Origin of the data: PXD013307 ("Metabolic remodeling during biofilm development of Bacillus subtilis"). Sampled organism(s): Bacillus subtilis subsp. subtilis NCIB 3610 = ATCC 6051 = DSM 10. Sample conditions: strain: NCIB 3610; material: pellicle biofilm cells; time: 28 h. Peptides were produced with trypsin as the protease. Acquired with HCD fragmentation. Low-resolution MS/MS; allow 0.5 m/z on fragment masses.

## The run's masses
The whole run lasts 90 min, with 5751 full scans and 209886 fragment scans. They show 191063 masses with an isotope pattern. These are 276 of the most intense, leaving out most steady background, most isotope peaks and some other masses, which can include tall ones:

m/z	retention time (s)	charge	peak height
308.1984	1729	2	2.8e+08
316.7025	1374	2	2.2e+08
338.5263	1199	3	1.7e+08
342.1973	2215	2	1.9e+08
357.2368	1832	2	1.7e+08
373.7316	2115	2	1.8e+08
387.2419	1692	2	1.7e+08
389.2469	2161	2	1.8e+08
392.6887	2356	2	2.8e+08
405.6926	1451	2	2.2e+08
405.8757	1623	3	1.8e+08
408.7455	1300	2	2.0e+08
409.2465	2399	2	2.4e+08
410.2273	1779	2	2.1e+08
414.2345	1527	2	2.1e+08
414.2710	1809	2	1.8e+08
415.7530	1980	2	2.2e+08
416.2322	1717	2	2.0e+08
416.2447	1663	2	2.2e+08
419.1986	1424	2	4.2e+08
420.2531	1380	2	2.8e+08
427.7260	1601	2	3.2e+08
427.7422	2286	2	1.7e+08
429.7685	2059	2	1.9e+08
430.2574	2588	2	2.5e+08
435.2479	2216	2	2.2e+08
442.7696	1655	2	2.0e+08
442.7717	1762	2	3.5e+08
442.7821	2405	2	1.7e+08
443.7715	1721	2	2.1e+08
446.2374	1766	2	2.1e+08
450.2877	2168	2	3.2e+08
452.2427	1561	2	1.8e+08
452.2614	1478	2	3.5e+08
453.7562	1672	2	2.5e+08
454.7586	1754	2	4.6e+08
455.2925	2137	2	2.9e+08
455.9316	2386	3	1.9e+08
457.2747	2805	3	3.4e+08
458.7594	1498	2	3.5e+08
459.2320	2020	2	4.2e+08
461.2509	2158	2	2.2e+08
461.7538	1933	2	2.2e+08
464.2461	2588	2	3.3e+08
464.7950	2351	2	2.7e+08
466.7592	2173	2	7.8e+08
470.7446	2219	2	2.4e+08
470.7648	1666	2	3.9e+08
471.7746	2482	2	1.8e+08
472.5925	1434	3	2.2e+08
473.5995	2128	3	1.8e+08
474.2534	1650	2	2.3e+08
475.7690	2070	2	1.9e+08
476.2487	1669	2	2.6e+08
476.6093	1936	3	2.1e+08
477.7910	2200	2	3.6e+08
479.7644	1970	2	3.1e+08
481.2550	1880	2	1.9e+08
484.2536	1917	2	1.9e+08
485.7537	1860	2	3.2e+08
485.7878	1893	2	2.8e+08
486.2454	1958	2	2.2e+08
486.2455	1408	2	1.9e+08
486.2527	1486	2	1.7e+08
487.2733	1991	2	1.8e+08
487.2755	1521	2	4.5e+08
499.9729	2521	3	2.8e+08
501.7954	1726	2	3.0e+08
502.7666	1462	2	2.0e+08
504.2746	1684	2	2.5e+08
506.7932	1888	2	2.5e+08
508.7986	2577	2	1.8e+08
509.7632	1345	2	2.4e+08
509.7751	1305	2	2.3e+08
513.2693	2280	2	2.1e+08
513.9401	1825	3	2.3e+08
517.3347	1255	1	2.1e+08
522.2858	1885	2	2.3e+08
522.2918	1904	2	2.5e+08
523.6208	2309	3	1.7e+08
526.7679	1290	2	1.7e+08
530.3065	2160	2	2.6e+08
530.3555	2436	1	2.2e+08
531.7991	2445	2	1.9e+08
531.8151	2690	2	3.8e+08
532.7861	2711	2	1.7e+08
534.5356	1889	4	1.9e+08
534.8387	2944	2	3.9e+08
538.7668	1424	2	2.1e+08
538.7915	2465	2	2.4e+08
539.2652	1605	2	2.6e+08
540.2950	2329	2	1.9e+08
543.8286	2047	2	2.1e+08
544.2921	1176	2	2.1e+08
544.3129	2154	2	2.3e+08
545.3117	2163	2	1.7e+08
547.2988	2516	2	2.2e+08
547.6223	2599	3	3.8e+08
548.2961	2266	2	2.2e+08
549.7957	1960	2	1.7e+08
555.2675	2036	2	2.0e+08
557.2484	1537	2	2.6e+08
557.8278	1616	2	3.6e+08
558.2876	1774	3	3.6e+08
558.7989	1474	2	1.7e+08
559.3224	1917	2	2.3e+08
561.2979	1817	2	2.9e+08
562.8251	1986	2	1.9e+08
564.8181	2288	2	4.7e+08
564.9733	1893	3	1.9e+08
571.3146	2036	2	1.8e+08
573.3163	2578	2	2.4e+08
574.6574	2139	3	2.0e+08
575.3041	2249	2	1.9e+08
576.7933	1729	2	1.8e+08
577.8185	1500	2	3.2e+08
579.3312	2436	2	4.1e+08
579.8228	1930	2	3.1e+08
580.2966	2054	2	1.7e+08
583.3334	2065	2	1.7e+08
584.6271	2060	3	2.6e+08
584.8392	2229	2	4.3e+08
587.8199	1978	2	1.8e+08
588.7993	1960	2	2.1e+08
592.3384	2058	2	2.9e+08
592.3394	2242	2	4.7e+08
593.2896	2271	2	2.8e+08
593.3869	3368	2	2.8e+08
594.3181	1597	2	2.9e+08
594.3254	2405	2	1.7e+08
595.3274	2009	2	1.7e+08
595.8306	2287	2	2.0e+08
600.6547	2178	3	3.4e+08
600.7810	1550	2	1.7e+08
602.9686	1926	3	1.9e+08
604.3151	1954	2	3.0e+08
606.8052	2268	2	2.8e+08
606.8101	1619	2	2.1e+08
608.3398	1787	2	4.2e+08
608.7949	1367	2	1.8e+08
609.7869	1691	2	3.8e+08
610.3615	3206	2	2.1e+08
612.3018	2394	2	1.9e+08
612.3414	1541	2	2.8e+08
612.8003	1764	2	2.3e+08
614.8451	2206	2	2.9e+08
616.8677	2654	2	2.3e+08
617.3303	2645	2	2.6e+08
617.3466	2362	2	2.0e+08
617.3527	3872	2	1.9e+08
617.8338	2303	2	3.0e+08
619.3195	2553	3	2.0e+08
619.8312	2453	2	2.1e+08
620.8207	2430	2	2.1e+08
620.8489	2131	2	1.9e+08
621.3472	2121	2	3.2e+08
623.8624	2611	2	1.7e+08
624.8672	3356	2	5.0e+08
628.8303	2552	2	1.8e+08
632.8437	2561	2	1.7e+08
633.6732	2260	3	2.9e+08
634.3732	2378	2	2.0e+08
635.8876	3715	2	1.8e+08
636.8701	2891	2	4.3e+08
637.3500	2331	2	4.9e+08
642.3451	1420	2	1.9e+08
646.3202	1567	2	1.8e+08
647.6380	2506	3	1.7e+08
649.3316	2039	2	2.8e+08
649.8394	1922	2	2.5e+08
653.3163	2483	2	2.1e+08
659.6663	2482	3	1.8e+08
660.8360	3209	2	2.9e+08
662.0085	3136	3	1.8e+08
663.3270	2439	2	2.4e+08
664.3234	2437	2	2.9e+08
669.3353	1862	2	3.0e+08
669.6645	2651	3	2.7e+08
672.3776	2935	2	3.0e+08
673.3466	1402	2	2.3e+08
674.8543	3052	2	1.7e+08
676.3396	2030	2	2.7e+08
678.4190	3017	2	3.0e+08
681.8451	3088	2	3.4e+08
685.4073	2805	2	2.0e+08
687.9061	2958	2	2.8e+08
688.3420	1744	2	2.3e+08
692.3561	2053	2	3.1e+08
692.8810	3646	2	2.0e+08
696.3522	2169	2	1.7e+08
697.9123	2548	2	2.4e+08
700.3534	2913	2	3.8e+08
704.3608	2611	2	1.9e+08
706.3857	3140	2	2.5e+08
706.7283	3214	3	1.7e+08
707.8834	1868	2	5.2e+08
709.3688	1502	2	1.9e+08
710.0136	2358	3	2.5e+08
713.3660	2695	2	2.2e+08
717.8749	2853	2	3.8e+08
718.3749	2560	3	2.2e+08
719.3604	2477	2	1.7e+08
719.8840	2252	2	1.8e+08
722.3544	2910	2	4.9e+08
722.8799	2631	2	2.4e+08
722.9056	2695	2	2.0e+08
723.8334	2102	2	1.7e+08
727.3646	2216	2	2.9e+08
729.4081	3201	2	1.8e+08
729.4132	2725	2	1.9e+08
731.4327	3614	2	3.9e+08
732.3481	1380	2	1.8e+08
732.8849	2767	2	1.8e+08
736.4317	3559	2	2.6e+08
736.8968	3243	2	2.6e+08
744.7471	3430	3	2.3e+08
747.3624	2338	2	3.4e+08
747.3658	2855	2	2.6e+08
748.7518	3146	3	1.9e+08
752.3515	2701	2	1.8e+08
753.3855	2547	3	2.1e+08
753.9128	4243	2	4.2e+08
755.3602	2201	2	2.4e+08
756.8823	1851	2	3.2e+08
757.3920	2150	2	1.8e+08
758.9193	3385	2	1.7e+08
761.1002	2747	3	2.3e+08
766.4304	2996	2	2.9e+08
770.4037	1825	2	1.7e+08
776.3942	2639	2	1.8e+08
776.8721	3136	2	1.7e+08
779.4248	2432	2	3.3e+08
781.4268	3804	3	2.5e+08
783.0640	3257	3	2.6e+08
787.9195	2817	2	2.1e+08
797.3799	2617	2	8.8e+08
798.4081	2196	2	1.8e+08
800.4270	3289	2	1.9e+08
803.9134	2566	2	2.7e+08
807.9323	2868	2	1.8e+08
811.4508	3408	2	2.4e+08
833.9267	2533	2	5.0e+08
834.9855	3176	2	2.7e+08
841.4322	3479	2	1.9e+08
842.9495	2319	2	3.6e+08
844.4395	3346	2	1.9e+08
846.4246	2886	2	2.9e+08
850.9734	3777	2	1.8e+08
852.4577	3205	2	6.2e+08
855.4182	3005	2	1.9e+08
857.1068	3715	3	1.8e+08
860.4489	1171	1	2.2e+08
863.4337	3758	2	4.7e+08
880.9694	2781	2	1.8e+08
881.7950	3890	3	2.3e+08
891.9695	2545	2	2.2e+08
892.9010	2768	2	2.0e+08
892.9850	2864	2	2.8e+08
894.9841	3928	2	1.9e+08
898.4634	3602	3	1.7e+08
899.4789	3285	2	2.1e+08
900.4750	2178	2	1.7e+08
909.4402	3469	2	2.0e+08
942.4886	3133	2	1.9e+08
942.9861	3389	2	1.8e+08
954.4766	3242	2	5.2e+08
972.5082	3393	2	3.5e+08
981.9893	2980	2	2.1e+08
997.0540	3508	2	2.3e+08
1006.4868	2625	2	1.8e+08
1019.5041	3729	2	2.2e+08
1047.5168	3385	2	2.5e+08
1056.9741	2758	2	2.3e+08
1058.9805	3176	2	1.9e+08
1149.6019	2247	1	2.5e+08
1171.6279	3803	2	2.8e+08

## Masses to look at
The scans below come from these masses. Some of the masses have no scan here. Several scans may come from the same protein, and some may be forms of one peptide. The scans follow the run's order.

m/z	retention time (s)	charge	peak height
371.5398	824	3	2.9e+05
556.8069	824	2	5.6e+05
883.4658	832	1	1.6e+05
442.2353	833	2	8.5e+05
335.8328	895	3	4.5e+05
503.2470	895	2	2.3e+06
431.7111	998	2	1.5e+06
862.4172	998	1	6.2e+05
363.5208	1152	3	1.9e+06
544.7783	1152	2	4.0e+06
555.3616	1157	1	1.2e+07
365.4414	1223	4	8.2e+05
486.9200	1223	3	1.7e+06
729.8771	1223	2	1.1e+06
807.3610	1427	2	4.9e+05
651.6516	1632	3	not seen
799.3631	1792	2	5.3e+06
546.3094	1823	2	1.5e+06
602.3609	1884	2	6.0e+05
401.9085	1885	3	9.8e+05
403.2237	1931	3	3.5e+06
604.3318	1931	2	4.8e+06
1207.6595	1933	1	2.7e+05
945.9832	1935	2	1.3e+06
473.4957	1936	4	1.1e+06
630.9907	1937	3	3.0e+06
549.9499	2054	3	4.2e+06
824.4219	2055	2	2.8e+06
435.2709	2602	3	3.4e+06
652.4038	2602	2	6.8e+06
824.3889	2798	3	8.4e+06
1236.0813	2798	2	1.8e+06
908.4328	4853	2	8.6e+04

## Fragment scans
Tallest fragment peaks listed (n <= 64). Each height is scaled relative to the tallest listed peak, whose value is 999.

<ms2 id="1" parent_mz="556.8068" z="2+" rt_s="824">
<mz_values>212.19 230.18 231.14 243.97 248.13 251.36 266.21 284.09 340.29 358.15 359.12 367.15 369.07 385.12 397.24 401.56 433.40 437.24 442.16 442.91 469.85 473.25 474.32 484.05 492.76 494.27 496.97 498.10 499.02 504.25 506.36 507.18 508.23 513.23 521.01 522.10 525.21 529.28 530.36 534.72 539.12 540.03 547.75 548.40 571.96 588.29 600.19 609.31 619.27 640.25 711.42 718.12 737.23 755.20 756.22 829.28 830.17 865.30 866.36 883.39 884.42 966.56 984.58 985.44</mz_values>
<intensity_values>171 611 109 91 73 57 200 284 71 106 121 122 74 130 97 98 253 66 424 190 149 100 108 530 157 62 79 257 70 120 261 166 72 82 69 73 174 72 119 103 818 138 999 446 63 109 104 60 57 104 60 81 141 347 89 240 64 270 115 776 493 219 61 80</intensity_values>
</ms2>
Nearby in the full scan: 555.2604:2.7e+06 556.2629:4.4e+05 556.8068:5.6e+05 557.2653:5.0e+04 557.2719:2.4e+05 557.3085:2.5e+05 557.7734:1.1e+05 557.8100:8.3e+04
First choice: TKKDDQIHK
Est. probability: 99%
Source protein: Uncharacterized lipoprotein YjhA (yjhA, O34725)
Annotated peaks: [(284.09, "y(2)"), (397.24, "y(3)"), (525.21, "y(4)"), (640.25, "y(5)"), (755.20, "y(6)"), (883.39, "y(7)"), (442.16, "y(7)++"), (506.36, "y(8)++"), (230.18, "b(2)"), (358.15, "b(3)"), (473.25, "b(4)"), (588.29, "b(5)"), (829.28, "b(7)"), (966.56, "b(8)"), (484.05, "b(8)++"), (737.23, "y(6)-H2O"), (369.07, "y(6)-H2O++"), (865.30, "y(7)-H2O"), (212.19, "b(2)-H2O"), (340.29, "b(3)-H2O"), (547.75, "prec-H2O++"), (756.22, "y(6) M+1"), (830.17, "b(7) M+1"), (866.36, "y(7)-H2O M+1"), (884.42, "y(7) M+1")]

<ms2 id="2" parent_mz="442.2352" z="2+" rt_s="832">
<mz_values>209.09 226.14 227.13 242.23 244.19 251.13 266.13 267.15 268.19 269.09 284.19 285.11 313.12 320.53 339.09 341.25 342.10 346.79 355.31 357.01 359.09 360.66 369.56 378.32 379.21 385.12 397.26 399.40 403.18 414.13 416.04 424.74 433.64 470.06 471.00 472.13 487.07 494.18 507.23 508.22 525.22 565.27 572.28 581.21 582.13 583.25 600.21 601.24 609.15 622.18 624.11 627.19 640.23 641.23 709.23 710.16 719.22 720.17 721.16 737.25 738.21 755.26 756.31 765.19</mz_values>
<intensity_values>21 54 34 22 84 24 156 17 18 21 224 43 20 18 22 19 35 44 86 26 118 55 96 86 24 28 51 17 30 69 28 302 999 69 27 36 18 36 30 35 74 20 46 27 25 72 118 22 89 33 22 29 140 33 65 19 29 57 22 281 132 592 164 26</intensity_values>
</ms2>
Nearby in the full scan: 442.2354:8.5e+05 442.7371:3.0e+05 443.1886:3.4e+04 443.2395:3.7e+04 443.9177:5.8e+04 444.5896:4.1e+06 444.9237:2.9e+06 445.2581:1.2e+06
Against scan 1, the neutral mass is about 229.14 Da lighter. Recurring here: scan 1's y(2), y(3), y(4), y(5) and y(6). Moved by the same mass: that scan's b(5) to 359.09 (b(3) here), b(7) to 600.21 (b(5) here), b(8) to 737.25 (b(6) here).
First choice: KDDQIHK
Est. probability: 99%
Source protein: Uncharacterized lipoprotein YjhA (yjhA, O34725)
Annotated peaks: [(284.19, "y(2)"), (397.26, "y(3)"), (525.22, "y(4)"), (640.23, "y(5)"), (755.26, "y(6)"), (378.32, "y(6)++"), (359.09, "b(3)"), (600.21, "b(5)"), (737.25, "b(6)"), (266.13, "y(2)-H2O"), (507.23, "y(4)-H2O"), (508.22, "y(4)-NH3"), (342.10, "b(3)-NH3"), (470.06, "b(4)-NH3"), (583.25, "b(5)-NH3"), (719.22, "b(6)-H2O"), (720.17, "b(6)-NH3"), (709.23, "a(6)"), (244.19, "b(2) or b(4)++"), (471.00, "b(4)-NH3 M+1"), (601.24, "b(5) M+1"), (641.23, "y(5) M+1"), (721.16, "b(6)-NH3 M+1"), (756.31, "y(6) M+1")]

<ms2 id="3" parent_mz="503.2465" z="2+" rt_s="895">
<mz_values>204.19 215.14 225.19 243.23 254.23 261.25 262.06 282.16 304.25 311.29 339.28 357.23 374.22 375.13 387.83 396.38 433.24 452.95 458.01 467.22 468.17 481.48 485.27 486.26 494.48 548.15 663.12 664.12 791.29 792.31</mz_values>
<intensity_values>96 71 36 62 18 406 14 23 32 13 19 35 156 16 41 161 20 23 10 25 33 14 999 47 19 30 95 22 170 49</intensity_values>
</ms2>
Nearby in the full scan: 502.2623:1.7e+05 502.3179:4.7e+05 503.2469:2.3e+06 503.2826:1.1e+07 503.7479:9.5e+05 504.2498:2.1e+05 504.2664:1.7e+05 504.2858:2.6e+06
First choice: TIKDDEER
Est. probability: 99%
Source protein: Uncharacterized lipoprotein YjhA (yjhA, O34725)
Annotated peaks: [(304.25, "y(2)"), (433.24, "y(3)"), (548.15, "y(4)"), (663.12, "y(5)"), (791.29, "y(6)"), (396.38, "y(6)++"), (452.95, "y(7)++"), (215.14, "b(2)"), (664.12, "y(5) M+1"), (792.31, "y(6) M+1")]

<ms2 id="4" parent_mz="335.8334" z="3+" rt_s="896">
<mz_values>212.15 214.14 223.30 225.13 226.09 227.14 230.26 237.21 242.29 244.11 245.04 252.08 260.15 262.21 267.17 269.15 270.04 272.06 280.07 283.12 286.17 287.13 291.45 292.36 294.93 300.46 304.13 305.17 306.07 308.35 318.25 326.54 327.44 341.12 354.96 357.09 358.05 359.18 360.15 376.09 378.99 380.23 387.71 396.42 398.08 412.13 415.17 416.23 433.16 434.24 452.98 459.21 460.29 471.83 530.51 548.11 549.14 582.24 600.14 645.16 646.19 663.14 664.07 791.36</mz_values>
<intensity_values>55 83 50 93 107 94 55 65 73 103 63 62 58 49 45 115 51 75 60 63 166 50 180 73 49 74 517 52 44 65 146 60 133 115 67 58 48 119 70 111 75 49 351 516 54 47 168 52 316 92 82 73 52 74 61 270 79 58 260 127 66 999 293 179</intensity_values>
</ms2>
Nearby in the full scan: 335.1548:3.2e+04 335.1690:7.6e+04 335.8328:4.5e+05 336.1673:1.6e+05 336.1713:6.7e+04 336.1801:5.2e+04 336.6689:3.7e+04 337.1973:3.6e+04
The same neutral mass as scan 3, at another charge and at about the same time. Shared peaks include scan 3's y(2), y(3), y(4), y(5), y(6), y(6)++ and y(7)++.
First choice: TIKDDEER
Est. probability: 99%
Source protein: Uncharacterized lipoprotein YjhA (yjhA, O34725)
Annotated peaks: [(304.13, "y(2)"), (433.16, "y(3)"), (548.11, "y(4)"), (663.14, "y(5)"), (791.36, "y(6)"), (396.42, "y(6)++"), (452.98, "y(7)++"), (286.17, "y(2)-H2O"), (415.17, "y(3)-H2O"), (434.24, "y(3) M+1"), (549.14, "y(4) M+1"), (664.07, "y(5) M+1")]

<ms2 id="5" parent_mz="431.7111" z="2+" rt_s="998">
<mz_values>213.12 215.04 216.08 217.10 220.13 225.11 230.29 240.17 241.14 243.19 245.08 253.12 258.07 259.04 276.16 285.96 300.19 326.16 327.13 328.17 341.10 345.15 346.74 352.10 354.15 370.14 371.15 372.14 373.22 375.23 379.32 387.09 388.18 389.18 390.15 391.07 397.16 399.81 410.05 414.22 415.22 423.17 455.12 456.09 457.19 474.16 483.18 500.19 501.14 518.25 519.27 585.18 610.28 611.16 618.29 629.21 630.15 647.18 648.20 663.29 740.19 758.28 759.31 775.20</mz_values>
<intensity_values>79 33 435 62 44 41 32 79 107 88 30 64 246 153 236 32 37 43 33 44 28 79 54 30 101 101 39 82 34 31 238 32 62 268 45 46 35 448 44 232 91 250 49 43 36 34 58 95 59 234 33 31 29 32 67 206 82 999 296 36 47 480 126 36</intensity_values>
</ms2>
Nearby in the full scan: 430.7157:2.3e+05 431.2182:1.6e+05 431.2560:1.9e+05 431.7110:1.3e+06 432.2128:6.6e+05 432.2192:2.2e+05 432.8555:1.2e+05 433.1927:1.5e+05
First choice: SQEELEK
Est. probability: 99%
Source protein: Uncharacterized lipoprotein YjhA (yjhA, O34725)
Annotated peaks: [(276.16, "y(2)"), (389.18, "y(3)"), (518.25, "y(4)"), (647.18, "y(5)"), (216.08, "b(2)"), (345.15, "b(3)"), (474.16, "b(4)"), (258.07, "y(2)-H2O"), (372.14, "y(3)-NH3"), (379.32, "y(6)-H2O++"), (328.17, "b(3)-NH3"), (390.15, "y(3) M+1"), (519.27, "y(4) M+1"), (648.20, "y(5) M+1")]

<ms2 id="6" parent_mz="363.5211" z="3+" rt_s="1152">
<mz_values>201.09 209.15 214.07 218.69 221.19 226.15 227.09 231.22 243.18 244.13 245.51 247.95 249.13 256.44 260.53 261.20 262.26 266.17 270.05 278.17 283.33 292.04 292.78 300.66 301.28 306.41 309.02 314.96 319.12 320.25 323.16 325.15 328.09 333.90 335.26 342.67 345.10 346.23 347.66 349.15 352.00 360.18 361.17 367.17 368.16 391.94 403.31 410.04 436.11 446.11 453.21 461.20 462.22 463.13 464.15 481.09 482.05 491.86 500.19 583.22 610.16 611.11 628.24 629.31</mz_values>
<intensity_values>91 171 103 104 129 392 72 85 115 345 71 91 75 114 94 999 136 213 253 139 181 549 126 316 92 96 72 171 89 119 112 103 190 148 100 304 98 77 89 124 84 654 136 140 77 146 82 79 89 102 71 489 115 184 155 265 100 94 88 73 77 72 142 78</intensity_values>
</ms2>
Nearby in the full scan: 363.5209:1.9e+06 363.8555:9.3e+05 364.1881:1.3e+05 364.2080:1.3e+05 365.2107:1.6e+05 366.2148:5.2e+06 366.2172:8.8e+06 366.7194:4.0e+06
First choice: AGHTNFTVNK
Est. probability: 99%
Source protein: Uncharacterized lipoprotein YjhA (yjhA, O34725)
Annotated peaks: [(261.20, "y(2)"), (360.18, "y(3)"), (461.20, "y(4)"), (266.17, "b(3)"), (367.17, "b(4)"), (628.24, "b(6)"), (244.13, "y(2)-NH3"), (349.15, "b(4)-H2O"), (610.16, "b(6)-H2O"), (481.09, "b(5) or y(8)++"), (361.17, "y(3) M+1"), (462.22, "y(4) M+1")]

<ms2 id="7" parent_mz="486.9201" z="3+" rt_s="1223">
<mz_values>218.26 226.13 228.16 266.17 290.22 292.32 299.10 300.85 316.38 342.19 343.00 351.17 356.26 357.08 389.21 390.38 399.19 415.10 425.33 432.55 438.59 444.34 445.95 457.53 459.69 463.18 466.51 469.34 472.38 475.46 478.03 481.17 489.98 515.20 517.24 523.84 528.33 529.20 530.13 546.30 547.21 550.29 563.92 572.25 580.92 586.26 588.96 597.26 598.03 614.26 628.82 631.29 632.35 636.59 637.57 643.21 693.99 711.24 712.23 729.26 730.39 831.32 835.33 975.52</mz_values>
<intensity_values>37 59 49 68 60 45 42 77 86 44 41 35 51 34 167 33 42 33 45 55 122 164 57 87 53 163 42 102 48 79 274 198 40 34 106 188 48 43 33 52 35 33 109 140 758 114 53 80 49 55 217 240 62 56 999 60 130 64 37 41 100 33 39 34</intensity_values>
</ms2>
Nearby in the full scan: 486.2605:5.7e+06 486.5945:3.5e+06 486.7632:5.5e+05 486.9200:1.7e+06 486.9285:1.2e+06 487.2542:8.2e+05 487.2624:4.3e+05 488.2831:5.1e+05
Compared with scan 6, the neutral mass is about 370.20 Da heavier. Shared peaks include that scan's b(3). Moved by the same mass: that scan's y(2) to 631.29 (y(5) here), y(3) to 730.39 (y(6) here).
First choice: AGHTNFTVNKVDR
Est. probability: 99%
Source protein: Uncharacterized lipoprotein YjhA (yjhA, O34725)
Annotated peaks: [(290.22, "y(2)"), (389.21, "y(3)"), (517.24, "y(4)"), (631.29, "y(5)"), (316.38, "y(5)++"), (730.39, "y(6)"), (597.26, "y(10)++"), (444.34, "y(11)+++"), (266.17, "b(3)"), (481.17, "b(5)"), (729.26, "b(7)"), (614.26, "y(5)-NH3"), (390.38, "y(3) M+1"), (632.35, "y(5) M+1")]

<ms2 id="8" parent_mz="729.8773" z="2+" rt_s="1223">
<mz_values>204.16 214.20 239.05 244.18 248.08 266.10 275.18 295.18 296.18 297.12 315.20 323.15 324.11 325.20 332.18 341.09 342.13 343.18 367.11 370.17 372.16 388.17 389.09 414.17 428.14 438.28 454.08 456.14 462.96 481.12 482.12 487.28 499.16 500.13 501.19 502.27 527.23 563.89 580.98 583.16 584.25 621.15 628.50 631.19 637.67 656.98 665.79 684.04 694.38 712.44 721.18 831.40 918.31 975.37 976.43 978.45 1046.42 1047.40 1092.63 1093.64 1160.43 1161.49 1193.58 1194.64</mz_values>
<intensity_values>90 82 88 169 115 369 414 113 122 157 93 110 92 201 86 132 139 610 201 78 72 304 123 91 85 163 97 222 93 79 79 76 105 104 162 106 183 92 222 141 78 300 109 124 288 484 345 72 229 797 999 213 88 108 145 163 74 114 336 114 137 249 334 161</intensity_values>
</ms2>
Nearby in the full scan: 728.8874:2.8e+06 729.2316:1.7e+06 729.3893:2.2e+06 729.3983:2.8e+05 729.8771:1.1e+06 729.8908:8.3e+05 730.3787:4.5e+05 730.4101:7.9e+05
The same neutral mass as scan 7, at another charge and at about the same time. Recurring here: scan 7's b(3), b(5) and y(5).
First choice: AGHTNFTVNKVDR
Est. probability: 99%
Source protein: Uncharacterized lipoprotein YjhA (yjhA, O34725)
Annotated peaks: [(631.19, "y(5)"), (831.40, "y(7)"), (978.45, "y(8)"), (1092.63, "y(9)"), (1193.58, "y(10)"), (665.79, "y(11)++"), (694.38, "y(12)++"), (266.10, "b(3)"), (367.11, "b(4)"), (481.12, "b(5)"), (372.16, "y(3)-NH3"), (656.98, "y(11)-H2O++"), (248.08, "b(3)-H2O"), (721.18, "prec-H2O++"), (1093.64, "y(9) M+1"), (1194.64, "y(10) M+1")]

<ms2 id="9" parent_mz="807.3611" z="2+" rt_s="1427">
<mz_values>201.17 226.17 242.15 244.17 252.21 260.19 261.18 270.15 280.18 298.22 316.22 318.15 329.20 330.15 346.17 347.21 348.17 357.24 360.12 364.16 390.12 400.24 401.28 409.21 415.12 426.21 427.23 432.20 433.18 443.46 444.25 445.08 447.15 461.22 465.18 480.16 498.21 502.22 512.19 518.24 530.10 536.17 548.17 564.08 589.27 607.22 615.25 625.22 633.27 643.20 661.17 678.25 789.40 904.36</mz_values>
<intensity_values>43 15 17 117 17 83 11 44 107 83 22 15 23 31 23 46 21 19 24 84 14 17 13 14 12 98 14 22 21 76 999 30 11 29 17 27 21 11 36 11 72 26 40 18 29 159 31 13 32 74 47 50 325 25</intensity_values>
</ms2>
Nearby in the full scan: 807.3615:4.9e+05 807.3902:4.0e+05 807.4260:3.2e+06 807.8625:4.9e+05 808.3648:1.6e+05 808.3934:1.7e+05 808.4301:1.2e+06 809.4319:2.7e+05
First choice: GEYM(ox)NVGGAVNEETK
Est. probability: 60%
Runners-up: something else (prob. 40%)
Source protein: Uncharacterized lipoprotein YjhA (yjhA, O34725), if the peptide is right
Annotated peaks: [(904.36, "y(9)"), (360.12, "y(3)-NH3")]

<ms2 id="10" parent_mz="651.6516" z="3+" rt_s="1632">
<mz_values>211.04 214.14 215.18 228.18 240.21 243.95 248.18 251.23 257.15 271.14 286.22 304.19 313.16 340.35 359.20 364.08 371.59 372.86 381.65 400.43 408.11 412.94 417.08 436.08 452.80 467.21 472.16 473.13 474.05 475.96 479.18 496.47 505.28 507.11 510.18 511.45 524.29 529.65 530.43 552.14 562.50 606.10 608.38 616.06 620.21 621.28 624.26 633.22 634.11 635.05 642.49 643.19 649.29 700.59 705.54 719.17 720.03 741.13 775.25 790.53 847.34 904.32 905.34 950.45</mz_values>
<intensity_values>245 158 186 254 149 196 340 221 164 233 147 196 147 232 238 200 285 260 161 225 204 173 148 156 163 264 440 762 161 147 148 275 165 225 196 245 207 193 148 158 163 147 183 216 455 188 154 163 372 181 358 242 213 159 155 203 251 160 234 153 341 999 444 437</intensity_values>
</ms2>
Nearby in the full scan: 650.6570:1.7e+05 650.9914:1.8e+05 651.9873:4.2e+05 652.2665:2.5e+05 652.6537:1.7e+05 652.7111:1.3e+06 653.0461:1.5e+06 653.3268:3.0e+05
First choice: VQKGEYMNVGGAVNEETK
Est. probability: 99%
Source protein: Uncharacterized lipoprotein YjhA (yjhA, O34725)
Annotated peaks: [(248.18, "y(2)"), (620.21, "y(5)"), (719.17, "y(6)"), (847.34, "y(8)"), (904.32, "y(9)"), (452.80, "y(9)++"), (228.18, "b(2)"), (950.45, "b(8)"), (475.96, "b(8)++"), (359.20, "y(3)-H2O"), (211.04, "b(2)-NH3"), (524.29, "b(5)-H2O"), (790.53, "y(7) or y(15)-H2O++"), (621.28, "y(5) M+1"), (905.34, "y(9) M+1")]

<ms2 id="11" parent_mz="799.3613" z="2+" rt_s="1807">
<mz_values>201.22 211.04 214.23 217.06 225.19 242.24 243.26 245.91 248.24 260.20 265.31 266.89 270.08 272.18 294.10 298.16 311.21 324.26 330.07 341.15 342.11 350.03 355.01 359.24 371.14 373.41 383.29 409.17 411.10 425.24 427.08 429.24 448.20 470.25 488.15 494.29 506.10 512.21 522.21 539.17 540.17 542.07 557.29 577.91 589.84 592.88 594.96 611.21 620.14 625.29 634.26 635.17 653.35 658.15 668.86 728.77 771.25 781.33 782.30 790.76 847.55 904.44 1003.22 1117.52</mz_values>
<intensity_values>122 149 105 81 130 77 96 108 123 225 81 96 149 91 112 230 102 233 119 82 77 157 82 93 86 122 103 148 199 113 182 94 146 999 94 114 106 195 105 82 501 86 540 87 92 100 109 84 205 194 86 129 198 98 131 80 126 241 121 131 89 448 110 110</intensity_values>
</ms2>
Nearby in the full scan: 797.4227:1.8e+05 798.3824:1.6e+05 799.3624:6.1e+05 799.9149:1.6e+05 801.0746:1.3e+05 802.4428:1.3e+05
Against scan 10, the neutral mass is about 355.22 Da lighter. Shared peaks include scan 10's y(2), y(5), y(8) and y(9).
First choice: GEYMNVGGAVNEETK
Est. probability: 99%
Source protein: Uncharacterized lipoprotein YjhA (yjhA, O34725)
Annotated peaks: [(248.24, "y(2)"), (506.10, "y(4)"), (620.14, "y(5)"), (847.55, "y(8)"), (904.44, "y(9)"), (1117.52, "y(11)"), (350.03, "b(3)"), (359.24, "y(3)-H2O")]

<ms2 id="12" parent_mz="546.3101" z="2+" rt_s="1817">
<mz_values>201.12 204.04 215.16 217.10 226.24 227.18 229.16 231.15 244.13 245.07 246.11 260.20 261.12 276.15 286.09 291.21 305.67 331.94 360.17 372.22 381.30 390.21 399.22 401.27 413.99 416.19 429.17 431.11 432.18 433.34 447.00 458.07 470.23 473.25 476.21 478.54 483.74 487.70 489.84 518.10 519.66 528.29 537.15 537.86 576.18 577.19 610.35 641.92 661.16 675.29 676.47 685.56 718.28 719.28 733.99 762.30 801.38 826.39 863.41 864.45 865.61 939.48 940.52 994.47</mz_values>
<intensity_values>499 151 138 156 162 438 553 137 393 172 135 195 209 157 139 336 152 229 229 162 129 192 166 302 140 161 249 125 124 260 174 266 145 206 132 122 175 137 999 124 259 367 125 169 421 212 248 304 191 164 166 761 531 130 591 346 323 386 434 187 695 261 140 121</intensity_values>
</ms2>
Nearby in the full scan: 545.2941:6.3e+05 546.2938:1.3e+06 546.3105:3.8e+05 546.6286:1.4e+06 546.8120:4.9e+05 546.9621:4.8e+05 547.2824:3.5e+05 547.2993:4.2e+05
First choice: ILM(ox)GGTLVSGK
Est. probability: 99%
Source protein: Uncharacterized lipoprotein YjhA (yjhA, O34725)
Annotated peaks: [(204.04, "y(2)"), (291.21, "y(3)"), (390.21, "y(4)"), (718.28, "y(8)"), (865.61, "y(9)"), (433.34, "y(9)++"), (489.84, "y(10)++"), (227.18, "b(2)"), (431.11, "b(4)"), (801.38, "b(8)"), (372.22, "y(4)-H2O"), (470.23, "b(5)-H2O"), (719.28, "y(8) M+1")]

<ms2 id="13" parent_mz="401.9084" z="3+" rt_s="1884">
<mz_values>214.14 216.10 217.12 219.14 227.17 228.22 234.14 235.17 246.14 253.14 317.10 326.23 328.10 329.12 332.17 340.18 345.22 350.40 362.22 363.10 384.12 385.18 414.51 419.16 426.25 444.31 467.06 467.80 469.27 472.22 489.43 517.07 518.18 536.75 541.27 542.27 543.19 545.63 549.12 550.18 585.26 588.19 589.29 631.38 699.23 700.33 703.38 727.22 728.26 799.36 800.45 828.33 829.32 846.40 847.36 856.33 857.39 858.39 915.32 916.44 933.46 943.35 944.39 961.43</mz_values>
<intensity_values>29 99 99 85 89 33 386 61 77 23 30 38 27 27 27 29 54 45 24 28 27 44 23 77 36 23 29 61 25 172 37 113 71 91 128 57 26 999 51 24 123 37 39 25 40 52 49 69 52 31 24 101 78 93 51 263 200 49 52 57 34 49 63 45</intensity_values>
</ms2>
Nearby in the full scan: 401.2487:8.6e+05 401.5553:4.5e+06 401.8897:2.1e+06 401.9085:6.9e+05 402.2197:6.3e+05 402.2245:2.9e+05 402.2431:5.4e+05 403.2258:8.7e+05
First choice: ILMGGTLVSGKK
Est. probability: 99%
Source protein: Uncharacterized lipoprotein YjhA (yjhA, O34725)
Annotated peaks: [(332.17, "y(3)"), (419.16, "y(4)"), (631.38, "y(6)"), (846.40, "y(9)"), (545.63, "y(11)++"), (227.17, "b(2)"), (472.22, "b(5)"), (536.75, "y(11)-H2O++"), (847.36, "y(9) M+1")]

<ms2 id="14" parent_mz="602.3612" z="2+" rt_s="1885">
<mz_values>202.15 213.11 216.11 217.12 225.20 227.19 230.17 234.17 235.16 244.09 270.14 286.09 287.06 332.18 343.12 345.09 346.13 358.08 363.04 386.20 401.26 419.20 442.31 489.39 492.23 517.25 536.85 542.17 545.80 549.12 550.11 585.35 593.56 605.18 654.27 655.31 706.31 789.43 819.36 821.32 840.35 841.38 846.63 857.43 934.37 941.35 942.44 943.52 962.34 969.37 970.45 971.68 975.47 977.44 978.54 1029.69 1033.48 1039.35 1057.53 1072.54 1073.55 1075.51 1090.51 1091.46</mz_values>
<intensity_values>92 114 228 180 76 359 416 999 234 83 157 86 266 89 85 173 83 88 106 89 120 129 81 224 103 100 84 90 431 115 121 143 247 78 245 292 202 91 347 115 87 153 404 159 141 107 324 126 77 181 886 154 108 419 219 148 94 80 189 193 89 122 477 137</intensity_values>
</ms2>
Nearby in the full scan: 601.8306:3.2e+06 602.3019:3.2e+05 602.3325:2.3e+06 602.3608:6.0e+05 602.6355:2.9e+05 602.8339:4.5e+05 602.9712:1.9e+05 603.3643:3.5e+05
Same neutral mass as scan 13, at another charge and at about the same time. The peaks in common include that scan's b(2), y(3), y(4), y(9) and y(11)++.
First choice: ILMGGTLVSGKK
Est. probability: 99%
Source protein: Uncharacterized lipoprotein YjhA (yjhA, O34725)
Annotated peaks: [(332.18, "y(3)"), (419.20, "y(4)"), (789.43, "y(8)"), (846.63, "y(9)"), (977.44, "y(10)"), (489.39, "y(10)++"), (1090.51, "y(11)"), (545.80, "y(11)++"), (227.19, "b(2)"), (358.08, "b(3)"), (1057.53, "b(11)"), (1072.54, "y(11)-H2O"), (1039.35, "b(11)-H2O"), (593.56, "prec-H2O++"), (978.54, "y(10) M+1"), (1091.46, "y(11) M+1")]

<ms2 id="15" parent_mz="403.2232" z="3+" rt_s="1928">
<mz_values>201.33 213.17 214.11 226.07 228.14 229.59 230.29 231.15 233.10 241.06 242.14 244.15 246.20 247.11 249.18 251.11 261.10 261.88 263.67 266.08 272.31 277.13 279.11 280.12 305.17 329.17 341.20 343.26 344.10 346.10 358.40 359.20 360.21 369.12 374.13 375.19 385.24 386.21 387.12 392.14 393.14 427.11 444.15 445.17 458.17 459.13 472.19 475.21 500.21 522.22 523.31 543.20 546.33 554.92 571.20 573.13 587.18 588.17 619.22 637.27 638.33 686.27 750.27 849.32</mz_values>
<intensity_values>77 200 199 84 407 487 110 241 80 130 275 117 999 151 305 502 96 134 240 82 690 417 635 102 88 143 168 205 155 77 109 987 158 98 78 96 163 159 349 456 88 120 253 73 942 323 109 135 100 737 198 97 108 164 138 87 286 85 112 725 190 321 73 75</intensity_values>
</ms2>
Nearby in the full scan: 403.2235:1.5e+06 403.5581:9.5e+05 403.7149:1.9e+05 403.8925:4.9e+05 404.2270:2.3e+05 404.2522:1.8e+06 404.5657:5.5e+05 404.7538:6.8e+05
First choice: VKDDIDYLVK
Est. probability: 99%
Source protein: Uncharacterized lipoprotein YjhA (yjhA, O34725)
Annotated peaks: [(246.20, "y(2)"), (359.20, "y(3)"), (522.22, "y(4)"), (637.27, "y(5)"), (750.27, "y(6)"), (554.92, "y(9)++"), (228.14, "b(2)"), (458.17, "b(4)"), (229.59, "b(4)++"), (571.20, "b(5)"), (686.27, "b(6)"), (849.32, "b(7)"), (341.20, "y(3)-H2O"), (277.13, "b(5)-H2O++"), (360.21, "y(3) M+1"), (459.13, "b(4) M+1"), (523.31, "y(4) M+1"), (638.33, "y(5) M+1")]

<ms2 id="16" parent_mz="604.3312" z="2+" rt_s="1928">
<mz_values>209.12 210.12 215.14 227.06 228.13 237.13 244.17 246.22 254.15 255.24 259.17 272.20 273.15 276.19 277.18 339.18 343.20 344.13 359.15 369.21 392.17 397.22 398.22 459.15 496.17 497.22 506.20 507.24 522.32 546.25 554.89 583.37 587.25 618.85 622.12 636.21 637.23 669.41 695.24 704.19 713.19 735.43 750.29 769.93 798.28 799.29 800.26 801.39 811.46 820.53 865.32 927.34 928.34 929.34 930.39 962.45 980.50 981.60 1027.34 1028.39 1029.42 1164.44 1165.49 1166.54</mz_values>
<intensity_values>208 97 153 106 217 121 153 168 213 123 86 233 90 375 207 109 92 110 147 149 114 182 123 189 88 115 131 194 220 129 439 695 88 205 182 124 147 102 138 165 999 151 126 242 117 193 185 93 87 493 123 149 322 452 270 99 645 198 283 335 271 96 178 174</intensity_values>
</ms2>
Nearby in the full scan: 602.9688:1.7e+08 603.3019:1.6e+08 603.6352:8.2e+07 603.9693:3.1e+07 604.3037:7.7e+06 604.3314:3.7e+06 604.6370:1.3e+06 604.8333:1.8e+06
The same neutral mass as scan 15, in a different charge state and at about the same time. Shared peaks include scan 15's b(2), y(2), y(3), y(4), y(5), y(6) and y(9)++.
First choice: VKDDIDYLVK
Est. probability: 99%
Source protein: Uncharacterized lipoprotein YjhA (yjhA, O34725)
Annotated peaks: [(246.22, "y(2)"), (359.15, "y(3)"), (522.32, "y(4)"), (637.23, "y(5)"), (750.29, "y(6)"), (865.32, "y(7)"), (980.50, "y(8)"), (554.89, "y(9)++"), (228.13, "b(2)"), (343.20, "b(3)"), (962.45, "b(8)"), (981.60, "y(8) M+1")]

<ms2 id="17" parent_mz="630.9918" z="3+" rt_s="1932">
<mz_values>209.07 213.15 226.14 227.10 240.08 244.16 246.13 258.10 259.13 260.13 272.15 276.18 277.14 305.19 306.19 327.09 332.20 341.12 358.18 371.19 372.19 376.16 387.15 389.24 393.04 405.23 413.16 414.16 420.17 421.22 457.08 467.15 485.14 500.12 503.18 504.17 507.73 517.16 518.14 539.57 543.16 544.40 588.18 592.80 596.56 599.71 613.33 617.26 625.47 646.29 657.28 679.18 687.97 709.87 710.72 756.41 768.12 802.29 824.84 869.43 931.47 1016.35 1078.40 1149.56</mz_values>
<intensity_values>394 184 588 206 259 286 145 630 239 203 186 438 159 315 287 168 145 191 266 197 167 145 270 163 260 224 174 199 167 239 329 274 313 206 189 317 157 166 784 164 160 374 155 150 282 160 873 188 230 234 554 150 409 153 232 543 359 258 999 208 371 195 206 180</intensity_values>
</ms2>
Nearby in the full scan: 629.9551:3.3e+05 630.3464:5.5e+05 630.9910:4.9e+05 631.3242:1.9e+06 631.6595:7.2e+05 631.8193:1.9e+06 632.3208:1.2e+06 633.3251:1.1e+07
First choice: DKNDQSVRPVFSIEEK
Est. probability: 99%
Source protein: Uncharacterized lipoprotein YjhA (yjhA, O34725)
Annotated peaks: [(276.18, "y(2)"), (405.23, "y(3)"), (518.14, "y(4)"), (709.87, "y(12)++"), (824.84, "y(14)++"), (244.16, "b(2)"), (358.18, "b(3)"), (258.10, "y(2)-H2O"), (387.15, "y(3)-H2O"), (226.14, "b(2)-H2O"), (341.12, "b(3)-NH3")]

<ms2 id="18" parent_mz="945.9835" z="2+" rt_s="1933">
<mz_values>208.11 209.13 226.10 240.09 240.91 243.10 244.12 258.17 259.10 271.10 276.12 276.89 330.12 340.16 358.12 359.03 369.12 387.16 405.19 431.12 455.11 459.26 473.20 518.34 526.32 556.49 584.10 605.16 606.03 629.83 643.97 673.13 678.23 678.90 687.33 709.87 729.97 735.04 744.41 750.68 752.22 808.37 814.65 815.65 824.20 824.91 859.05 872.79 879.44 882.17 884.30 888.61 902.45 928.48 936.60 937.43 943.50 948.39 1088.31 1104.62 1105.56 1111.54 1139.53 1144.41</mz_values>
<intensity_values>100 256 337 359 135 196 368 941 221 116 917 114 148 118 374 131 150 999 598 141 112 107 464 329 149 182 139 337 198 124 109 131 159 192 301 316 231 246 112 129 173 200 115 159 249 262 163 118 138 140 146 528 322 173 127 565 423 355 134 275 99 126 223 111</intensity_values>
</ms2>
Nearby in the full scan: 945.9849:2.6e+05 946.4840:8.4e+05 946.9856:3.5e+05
The same neutral mass as scan 17, in a different charge state and at about the same time. Recurring here: scan 17's b(2), b(3), y(2), y(3), y(4) and y(12)++.
First choice: DKNDQSVRPVFSIEEK
Est. probability: 99%
Source protein: Uncharacterized lipoprotein YjhA (yjhA, O34725)
Annotated peaks: [(276.12, "y(2)"), (405.19, "y(3)"), (518.34, "y(4)"), (605.16, "y(5)"), (752.22, "y(6)"), (948.39, "y(8)"), (1104.62, "y(9)"), (709.87, "y(12)++"), (888.61, "y(15)++"), (244.12, "b(2)"), (358.12, "b(3)"), (473.20, "b(4)"), (943.50, "b(8)"), (1139.53, "b(10)"), (643.97, "b(11)++"), (687.33, "b(12)++"), (258.17, "y(2)-H2O"), (387.16, "y(3)-H2O"), (226.10, "b(2)-H2O"), (340.16, "b(3)-H2O"), (455.11, "b(4)-H2O"), (330.12, "a(3)"), (1111.54, "a(10)"), (937.43, "prec-H2O++"), (359.03, "b(3) M+1"), (1105.56, "y(9) M+1")]

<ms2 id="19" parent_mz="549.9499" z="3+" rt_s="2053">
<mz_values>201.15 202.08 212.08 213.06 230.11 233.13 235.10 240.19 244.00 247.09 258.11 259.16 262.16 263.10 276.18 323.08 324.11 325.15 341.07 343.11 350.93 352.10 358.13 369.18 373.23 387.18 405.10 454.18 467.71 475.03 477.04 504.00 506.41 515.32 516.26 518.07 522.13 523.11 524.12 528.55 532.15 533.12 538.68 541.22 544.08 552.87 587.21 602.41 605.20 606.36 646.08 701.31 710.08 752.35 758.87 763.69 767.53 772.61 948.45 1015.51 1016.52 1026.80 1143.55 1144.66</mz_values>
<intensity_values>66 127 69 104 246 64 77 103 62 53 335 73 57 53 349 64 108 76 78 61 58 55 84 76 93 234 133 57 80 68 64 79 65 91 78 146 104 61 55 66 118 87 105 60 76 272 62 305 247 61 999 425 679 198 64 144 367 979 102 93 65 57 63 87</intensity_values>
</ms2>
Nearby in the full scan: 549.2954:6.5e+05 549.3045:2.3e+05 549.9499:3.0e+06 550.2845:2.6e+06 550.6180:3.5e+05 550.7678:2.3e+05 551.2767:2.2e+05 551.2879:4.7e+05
Against scan 18, the neutral mass is about 243.12 Da lighter. The peaks in common include that scan's y(2), y(3), y(4), y(5), y(6), y(8) and y(12)++. Moved by the same mass, divided by the ion's charge: scan 18's b(4) to 230.11 (b(2) here), b(11)++ to 522.13 (b(9)++ here), y(15)++ to 767.53 (y(13)++ here).
First choice: NDQSVRPVFSIEEK
Est. probability: 99%
Source protein: Uncharacterized lipoprotein YjhA (yjhA, O34725)
Annotated peaks: [(276.18, "y(2)"), (405.10, "y(3)"), (518.07, "y(4)"), (605.20, "y(5)"), (752.35, "y(6)"), (948.45, "y(8)"), (475.03, "y(8)++"), (552.87, "y(9)++"), (602.41, "y(10)++"), (646.08, "y(11)++"), (710.08, "y(12)++"), (767.53, "y(13)++"), (230.11, "b(2)"), (358.13, "b(3)"), (522.13, "b(9)++"), (258.11, "y(2)-H2O"), (387.18, "y(3)-H2O"), (587.21, "y(5)-H2O"), (212.08, "b(2)-H2O"), (213.06, "b(2)-NH3"), (341.07, "b(3)-NH3"), (202.08, "a(2)"), (606.36, "y(5) M+1")]

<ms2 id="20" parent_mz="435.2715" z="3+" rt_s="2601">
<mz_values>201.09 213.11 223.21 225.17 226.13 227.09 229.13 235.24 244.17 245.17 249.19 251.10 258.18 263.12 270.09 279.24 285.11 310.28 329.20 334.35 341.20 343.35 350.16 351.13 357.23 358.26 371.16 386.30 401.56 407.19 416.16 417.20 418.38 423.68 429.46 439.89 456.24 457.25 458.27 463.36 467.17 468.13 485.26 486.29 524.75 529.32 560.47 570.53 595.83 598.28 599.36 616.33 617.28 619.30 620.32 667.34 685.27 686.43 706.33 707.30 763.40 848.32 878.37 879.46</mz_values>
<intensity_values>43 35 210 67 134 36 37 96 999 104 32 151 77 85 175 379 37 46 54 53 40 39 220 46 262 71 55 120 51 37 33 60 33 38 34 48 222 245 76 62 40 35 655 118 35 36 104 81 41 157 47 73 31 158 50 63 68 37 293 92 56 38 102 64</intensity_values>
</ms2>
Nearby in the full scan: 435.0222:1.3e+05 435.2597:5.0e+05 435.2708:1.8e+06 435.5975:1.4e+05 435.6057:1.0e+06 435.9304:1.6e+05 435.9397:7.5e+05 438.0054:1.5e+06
First choice: KVTGVLSYVIPK
Est. probability: 99%
Source protein: Uncharacterized lipoprotein YjhA (yjhA, O34725)
Annotated peaks: [(244.17, "y(2)"), (357.23, "y(3)"), (456.24, "y(4)"), (619.30, "y(5)"), (706.33, "y(6)"), (329.20, "b(3)"), (386.30, "b(4)"), (485.26, "b(5)"), (598.28, "b(6)"), (685.27, "b(7)"), (343.35, "b(7)++"), (226.13, "y(2)-H2O"), (667.34, "b(7)-H2O"), (570.53, "b(11)-H2O++"), (457.25, "a(5)"), (358.26, "y(3) M+1"), (486.29, "b(5) M+1"), (599.36, "b(6) M+1"), (620.32, "y(5) M+1"), (686.43, "b(7) M+1"), (707.30, "y(6) M+1")]

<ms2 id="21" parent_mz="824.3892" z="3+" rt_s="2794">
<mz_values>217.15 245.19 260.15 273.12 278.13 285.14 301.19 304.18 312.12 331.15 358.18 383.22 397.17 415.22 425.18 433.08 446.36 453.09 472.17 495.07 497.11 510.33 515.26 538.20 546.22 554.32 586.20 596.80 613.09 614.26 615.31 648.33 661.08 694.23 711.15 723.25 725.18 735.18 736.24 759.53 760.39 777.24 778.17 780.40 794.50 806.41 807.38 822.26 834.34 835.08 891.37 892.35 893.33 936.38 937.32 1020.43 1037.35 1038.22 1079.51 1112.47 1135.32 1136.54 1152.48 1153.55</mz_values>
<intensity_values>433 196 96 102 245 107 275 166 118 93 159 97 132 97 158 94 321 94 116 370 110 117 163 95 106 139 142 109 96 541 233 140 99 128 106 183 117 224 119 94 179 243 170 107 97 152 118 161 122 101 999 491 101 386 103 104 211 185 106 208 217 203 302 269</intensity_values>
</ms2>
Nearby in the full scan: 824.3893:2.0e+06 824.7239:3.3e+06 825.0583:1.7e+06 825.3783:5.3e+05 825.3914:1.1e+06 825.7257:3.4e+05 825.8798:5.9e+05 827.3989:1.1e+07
First choice: HYTLVYNPFLADTNSSNTEER
Est. probability: 99%
Source protein: Uncharacterized lipoprotein YjhA (yjhA, O34725)
Annotated peaks: [(304.18, "y(2)"), (433.08, "y(3)"), (217.15, "y(3)++"), (648.33, "y(5)"), (735.18, "y(6)"), (822.26, "y(7)"), (936.38, "y(8)"), (1037.35, "y(9)"), (1152.48, "y(10)"), (301.19, "b(2)"), (515.26, "b(4)"), (614.26, "b(5)"), (777.24, "b(6)"), (891.37, "b(7)"), (446.36, "b(7)++"), (495.07, "b(8)++"), (415.22, "y(3)-H2O"), (497.11, "b(4)-H2O"), (273.12, "a(2)"), (1020.43, "y(9)-NH3 or b(18)++"), (1135.32, "b(9) or y(10)-NH3"), (615.31, "b(5) M+1"), (736.24, "y(6) M+1"), (892.35, "b(7) M+1"), (937.32, "y(8) M+1"), (1153.55, "y(10) M+1")]

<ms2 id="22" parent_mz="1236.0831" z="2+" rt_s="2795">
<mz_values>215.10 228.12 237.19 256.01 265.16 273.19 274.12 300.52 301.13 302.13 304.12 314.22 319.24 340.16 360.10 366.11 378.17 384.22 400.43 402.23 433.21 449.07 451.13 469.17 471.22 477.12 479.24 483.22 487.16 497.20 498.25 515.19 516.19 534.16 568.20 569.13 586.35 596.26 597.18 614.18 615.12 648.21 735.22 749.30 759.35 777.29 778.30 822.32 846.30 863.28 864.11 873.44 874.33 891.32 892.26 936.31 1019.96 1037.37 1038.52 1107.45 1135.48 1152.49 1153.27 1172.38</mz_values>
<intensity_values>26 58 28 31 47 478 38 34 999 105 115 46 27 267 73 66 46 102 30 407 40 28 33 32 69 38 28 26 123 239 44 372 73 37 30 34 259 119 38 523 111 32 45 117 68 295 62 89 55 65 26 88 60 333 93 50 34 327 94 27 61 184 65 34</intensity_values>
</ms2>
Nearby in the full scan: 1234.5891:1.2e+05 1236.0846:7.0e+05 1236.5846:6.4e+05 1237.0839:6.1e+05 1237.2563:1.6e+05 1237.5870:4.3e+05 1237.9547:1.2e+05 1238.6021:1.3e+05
The same neutral mass as scan 21, in a different charge state and at about the same time. Shared peaks include scan 21's y(2), y(3), y(5), y(6), y(7), y(8), y(9) and y(10).
First choice: HYTLVYNPFLADTNSSNTEER
Est. probability: 99%
Source protein: Uncharacterized lipoprotein YjhA (yjhA, O34725)
Annotated peaks: [(304.12, "y(2)"), (433.21, "y(3)"), (534.16, "y(4)"), (648.21, "y(5)"), (735.22, "y(6)"), (822.32, "y(7)"), (936.31, "y(8)"), (1037.37, "y(9)"), (1152.49, "y(10)"), (301.13, "b(2)"), (402.23, "b(3)"), (515.19, "b(4)"), (614.18, "b(5)"), (777.29, "b(6)"), (891.32, "b(7)"), (384.22, "b(3)-H2O"), (497.20, "b(4)-H2O"), (596.26, "b(5)-H2O"), (759.35, "b(6)-H2O"), (873.44, "b(7)-H2O"), (273.19, "a(2)"), (487.16, "a(4)"), (586.35, "a(5)"), (749.30, "a(6)"), (863.28, "a(7)"), (1107.45, "a(9)"), (498.25, "b(4)-H2O M+1"), (597.18, "b(5)-H2O M+1"), (615.12, "b(5) M+1"), (778.30, "b(6) M+1"), (892.26, "b(7) M+1"), (1038.52, "y(9) M+1")]

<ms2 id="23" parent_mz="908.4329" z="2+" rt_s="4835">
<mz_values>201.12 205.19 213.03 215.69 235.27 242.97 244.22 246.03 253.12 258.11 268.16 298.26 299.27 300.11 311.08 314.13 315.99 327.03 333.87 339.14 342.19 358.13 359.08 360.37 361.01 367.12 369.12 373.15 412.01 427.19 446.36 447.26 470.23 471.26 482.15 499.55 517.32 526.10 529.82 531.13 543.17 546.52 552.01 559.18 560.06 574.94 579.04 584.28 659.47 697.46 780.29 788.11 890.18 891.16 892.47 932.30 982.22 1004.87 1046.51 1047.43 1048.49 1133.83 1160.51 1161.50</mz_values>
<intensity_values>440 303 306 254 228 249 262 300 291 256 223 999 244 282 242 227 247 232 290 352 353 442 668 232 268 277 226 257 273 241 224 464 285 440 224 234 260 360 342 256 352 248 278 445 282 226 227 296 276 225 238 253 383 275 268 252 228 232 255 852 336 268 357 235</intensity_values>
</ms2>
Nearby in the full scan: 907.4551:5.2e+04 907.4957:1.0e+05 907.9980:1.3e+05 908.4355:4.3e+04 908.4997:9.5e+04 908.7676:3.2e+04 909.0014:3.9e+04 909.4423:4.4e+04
First choice: no peptide assigned

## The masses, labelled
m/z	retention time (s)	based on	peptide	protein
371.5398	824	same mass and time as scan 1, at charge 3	TKKDDQIHK	yjhA
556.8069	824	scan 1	TKKDDQIHK	yjhA
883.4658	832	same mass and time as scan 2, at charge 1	KDDQIHK	yjhA
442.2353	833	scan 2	KDDQIHK	yjhA
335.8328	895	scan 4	TIKDDEER	yjhA
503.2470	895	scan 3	TIKDDEER	yjhA
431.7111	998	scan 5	SQEELEK	yjhA
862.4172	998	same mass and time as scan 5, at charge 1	SQEELEK	yjhA
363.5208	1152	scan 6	AGHTNFTVNK	yjhA
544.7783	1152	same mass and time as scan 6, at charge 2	AGHTNFTVNK	yjhA
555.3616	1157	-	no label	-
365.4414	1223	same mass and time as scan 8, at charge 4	AGHTNFTVNKVDR	yjhA
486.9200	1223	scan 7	AGHTNFTVNKVDR	yjhA
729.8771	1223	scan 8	AGHTNFTVNKVDR	yjhA
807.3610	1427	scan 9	GEYM(ox)NVGGAVNEETK (uncertain)	yjhA, if the peptide is right
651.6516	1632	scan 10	VQKGEYMNVGGAVNEETK	yjhA
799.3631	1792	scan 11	GEYMNVGGAVNEETK	yjhA
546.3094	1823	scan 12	ILM(ox)GGTLVSGK	yjhA
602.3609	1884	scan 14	ILMGGTLVSGKK	yjhA
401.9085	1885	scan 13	ILMGGTLVSGKK	yjhA
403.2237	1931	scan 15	VKDDIDYLVK	yjhA
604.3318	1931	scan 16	VKDDIDYLVK	yjhA
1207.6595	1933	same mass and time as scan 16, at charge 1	VKDDIDYLVK	yjhA
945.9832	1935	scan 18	DKNDQSVRPVFSIEEK	yjhA
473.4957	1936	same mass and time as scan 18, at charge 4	DKNDQSVRPVFSIEEK	yjhA
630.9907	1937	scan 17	DKNDQSVRPVFSIEEK	yjhA
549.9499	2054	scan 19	NDQSVRPVFSIEEK	yjhA
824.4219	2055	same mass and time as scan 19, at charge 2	NDQSVRPVFSIEEK	yjhA
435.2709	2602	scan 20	KVTGVLSYVIPK	yjhA
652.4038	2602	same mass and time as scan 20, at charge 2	KVTGVLSYVIPK	yjhA
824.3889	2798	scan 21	HYTLVYNPFLADTNSSNTEER	yjhA
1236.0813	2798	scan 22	HYTLVYNPFLADTNSSNTEER	yjhA
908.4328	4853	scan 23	no label	-

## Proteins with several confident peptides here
- Scans 1, 2, 3, 4, 5, 6, 7, 8, 10, 11, 12, 13, 14, 15, 16, 17, 18, 19, 20, 21 and 22: 15 peptides of Uncharacterized lipoprotein YjhA (yjhA, O34725). These scans cover residues 37-43, 57-65, 72-110, 136-151, 154-176 and 181-211 of its 213 residues. Scan 9 may belong here too.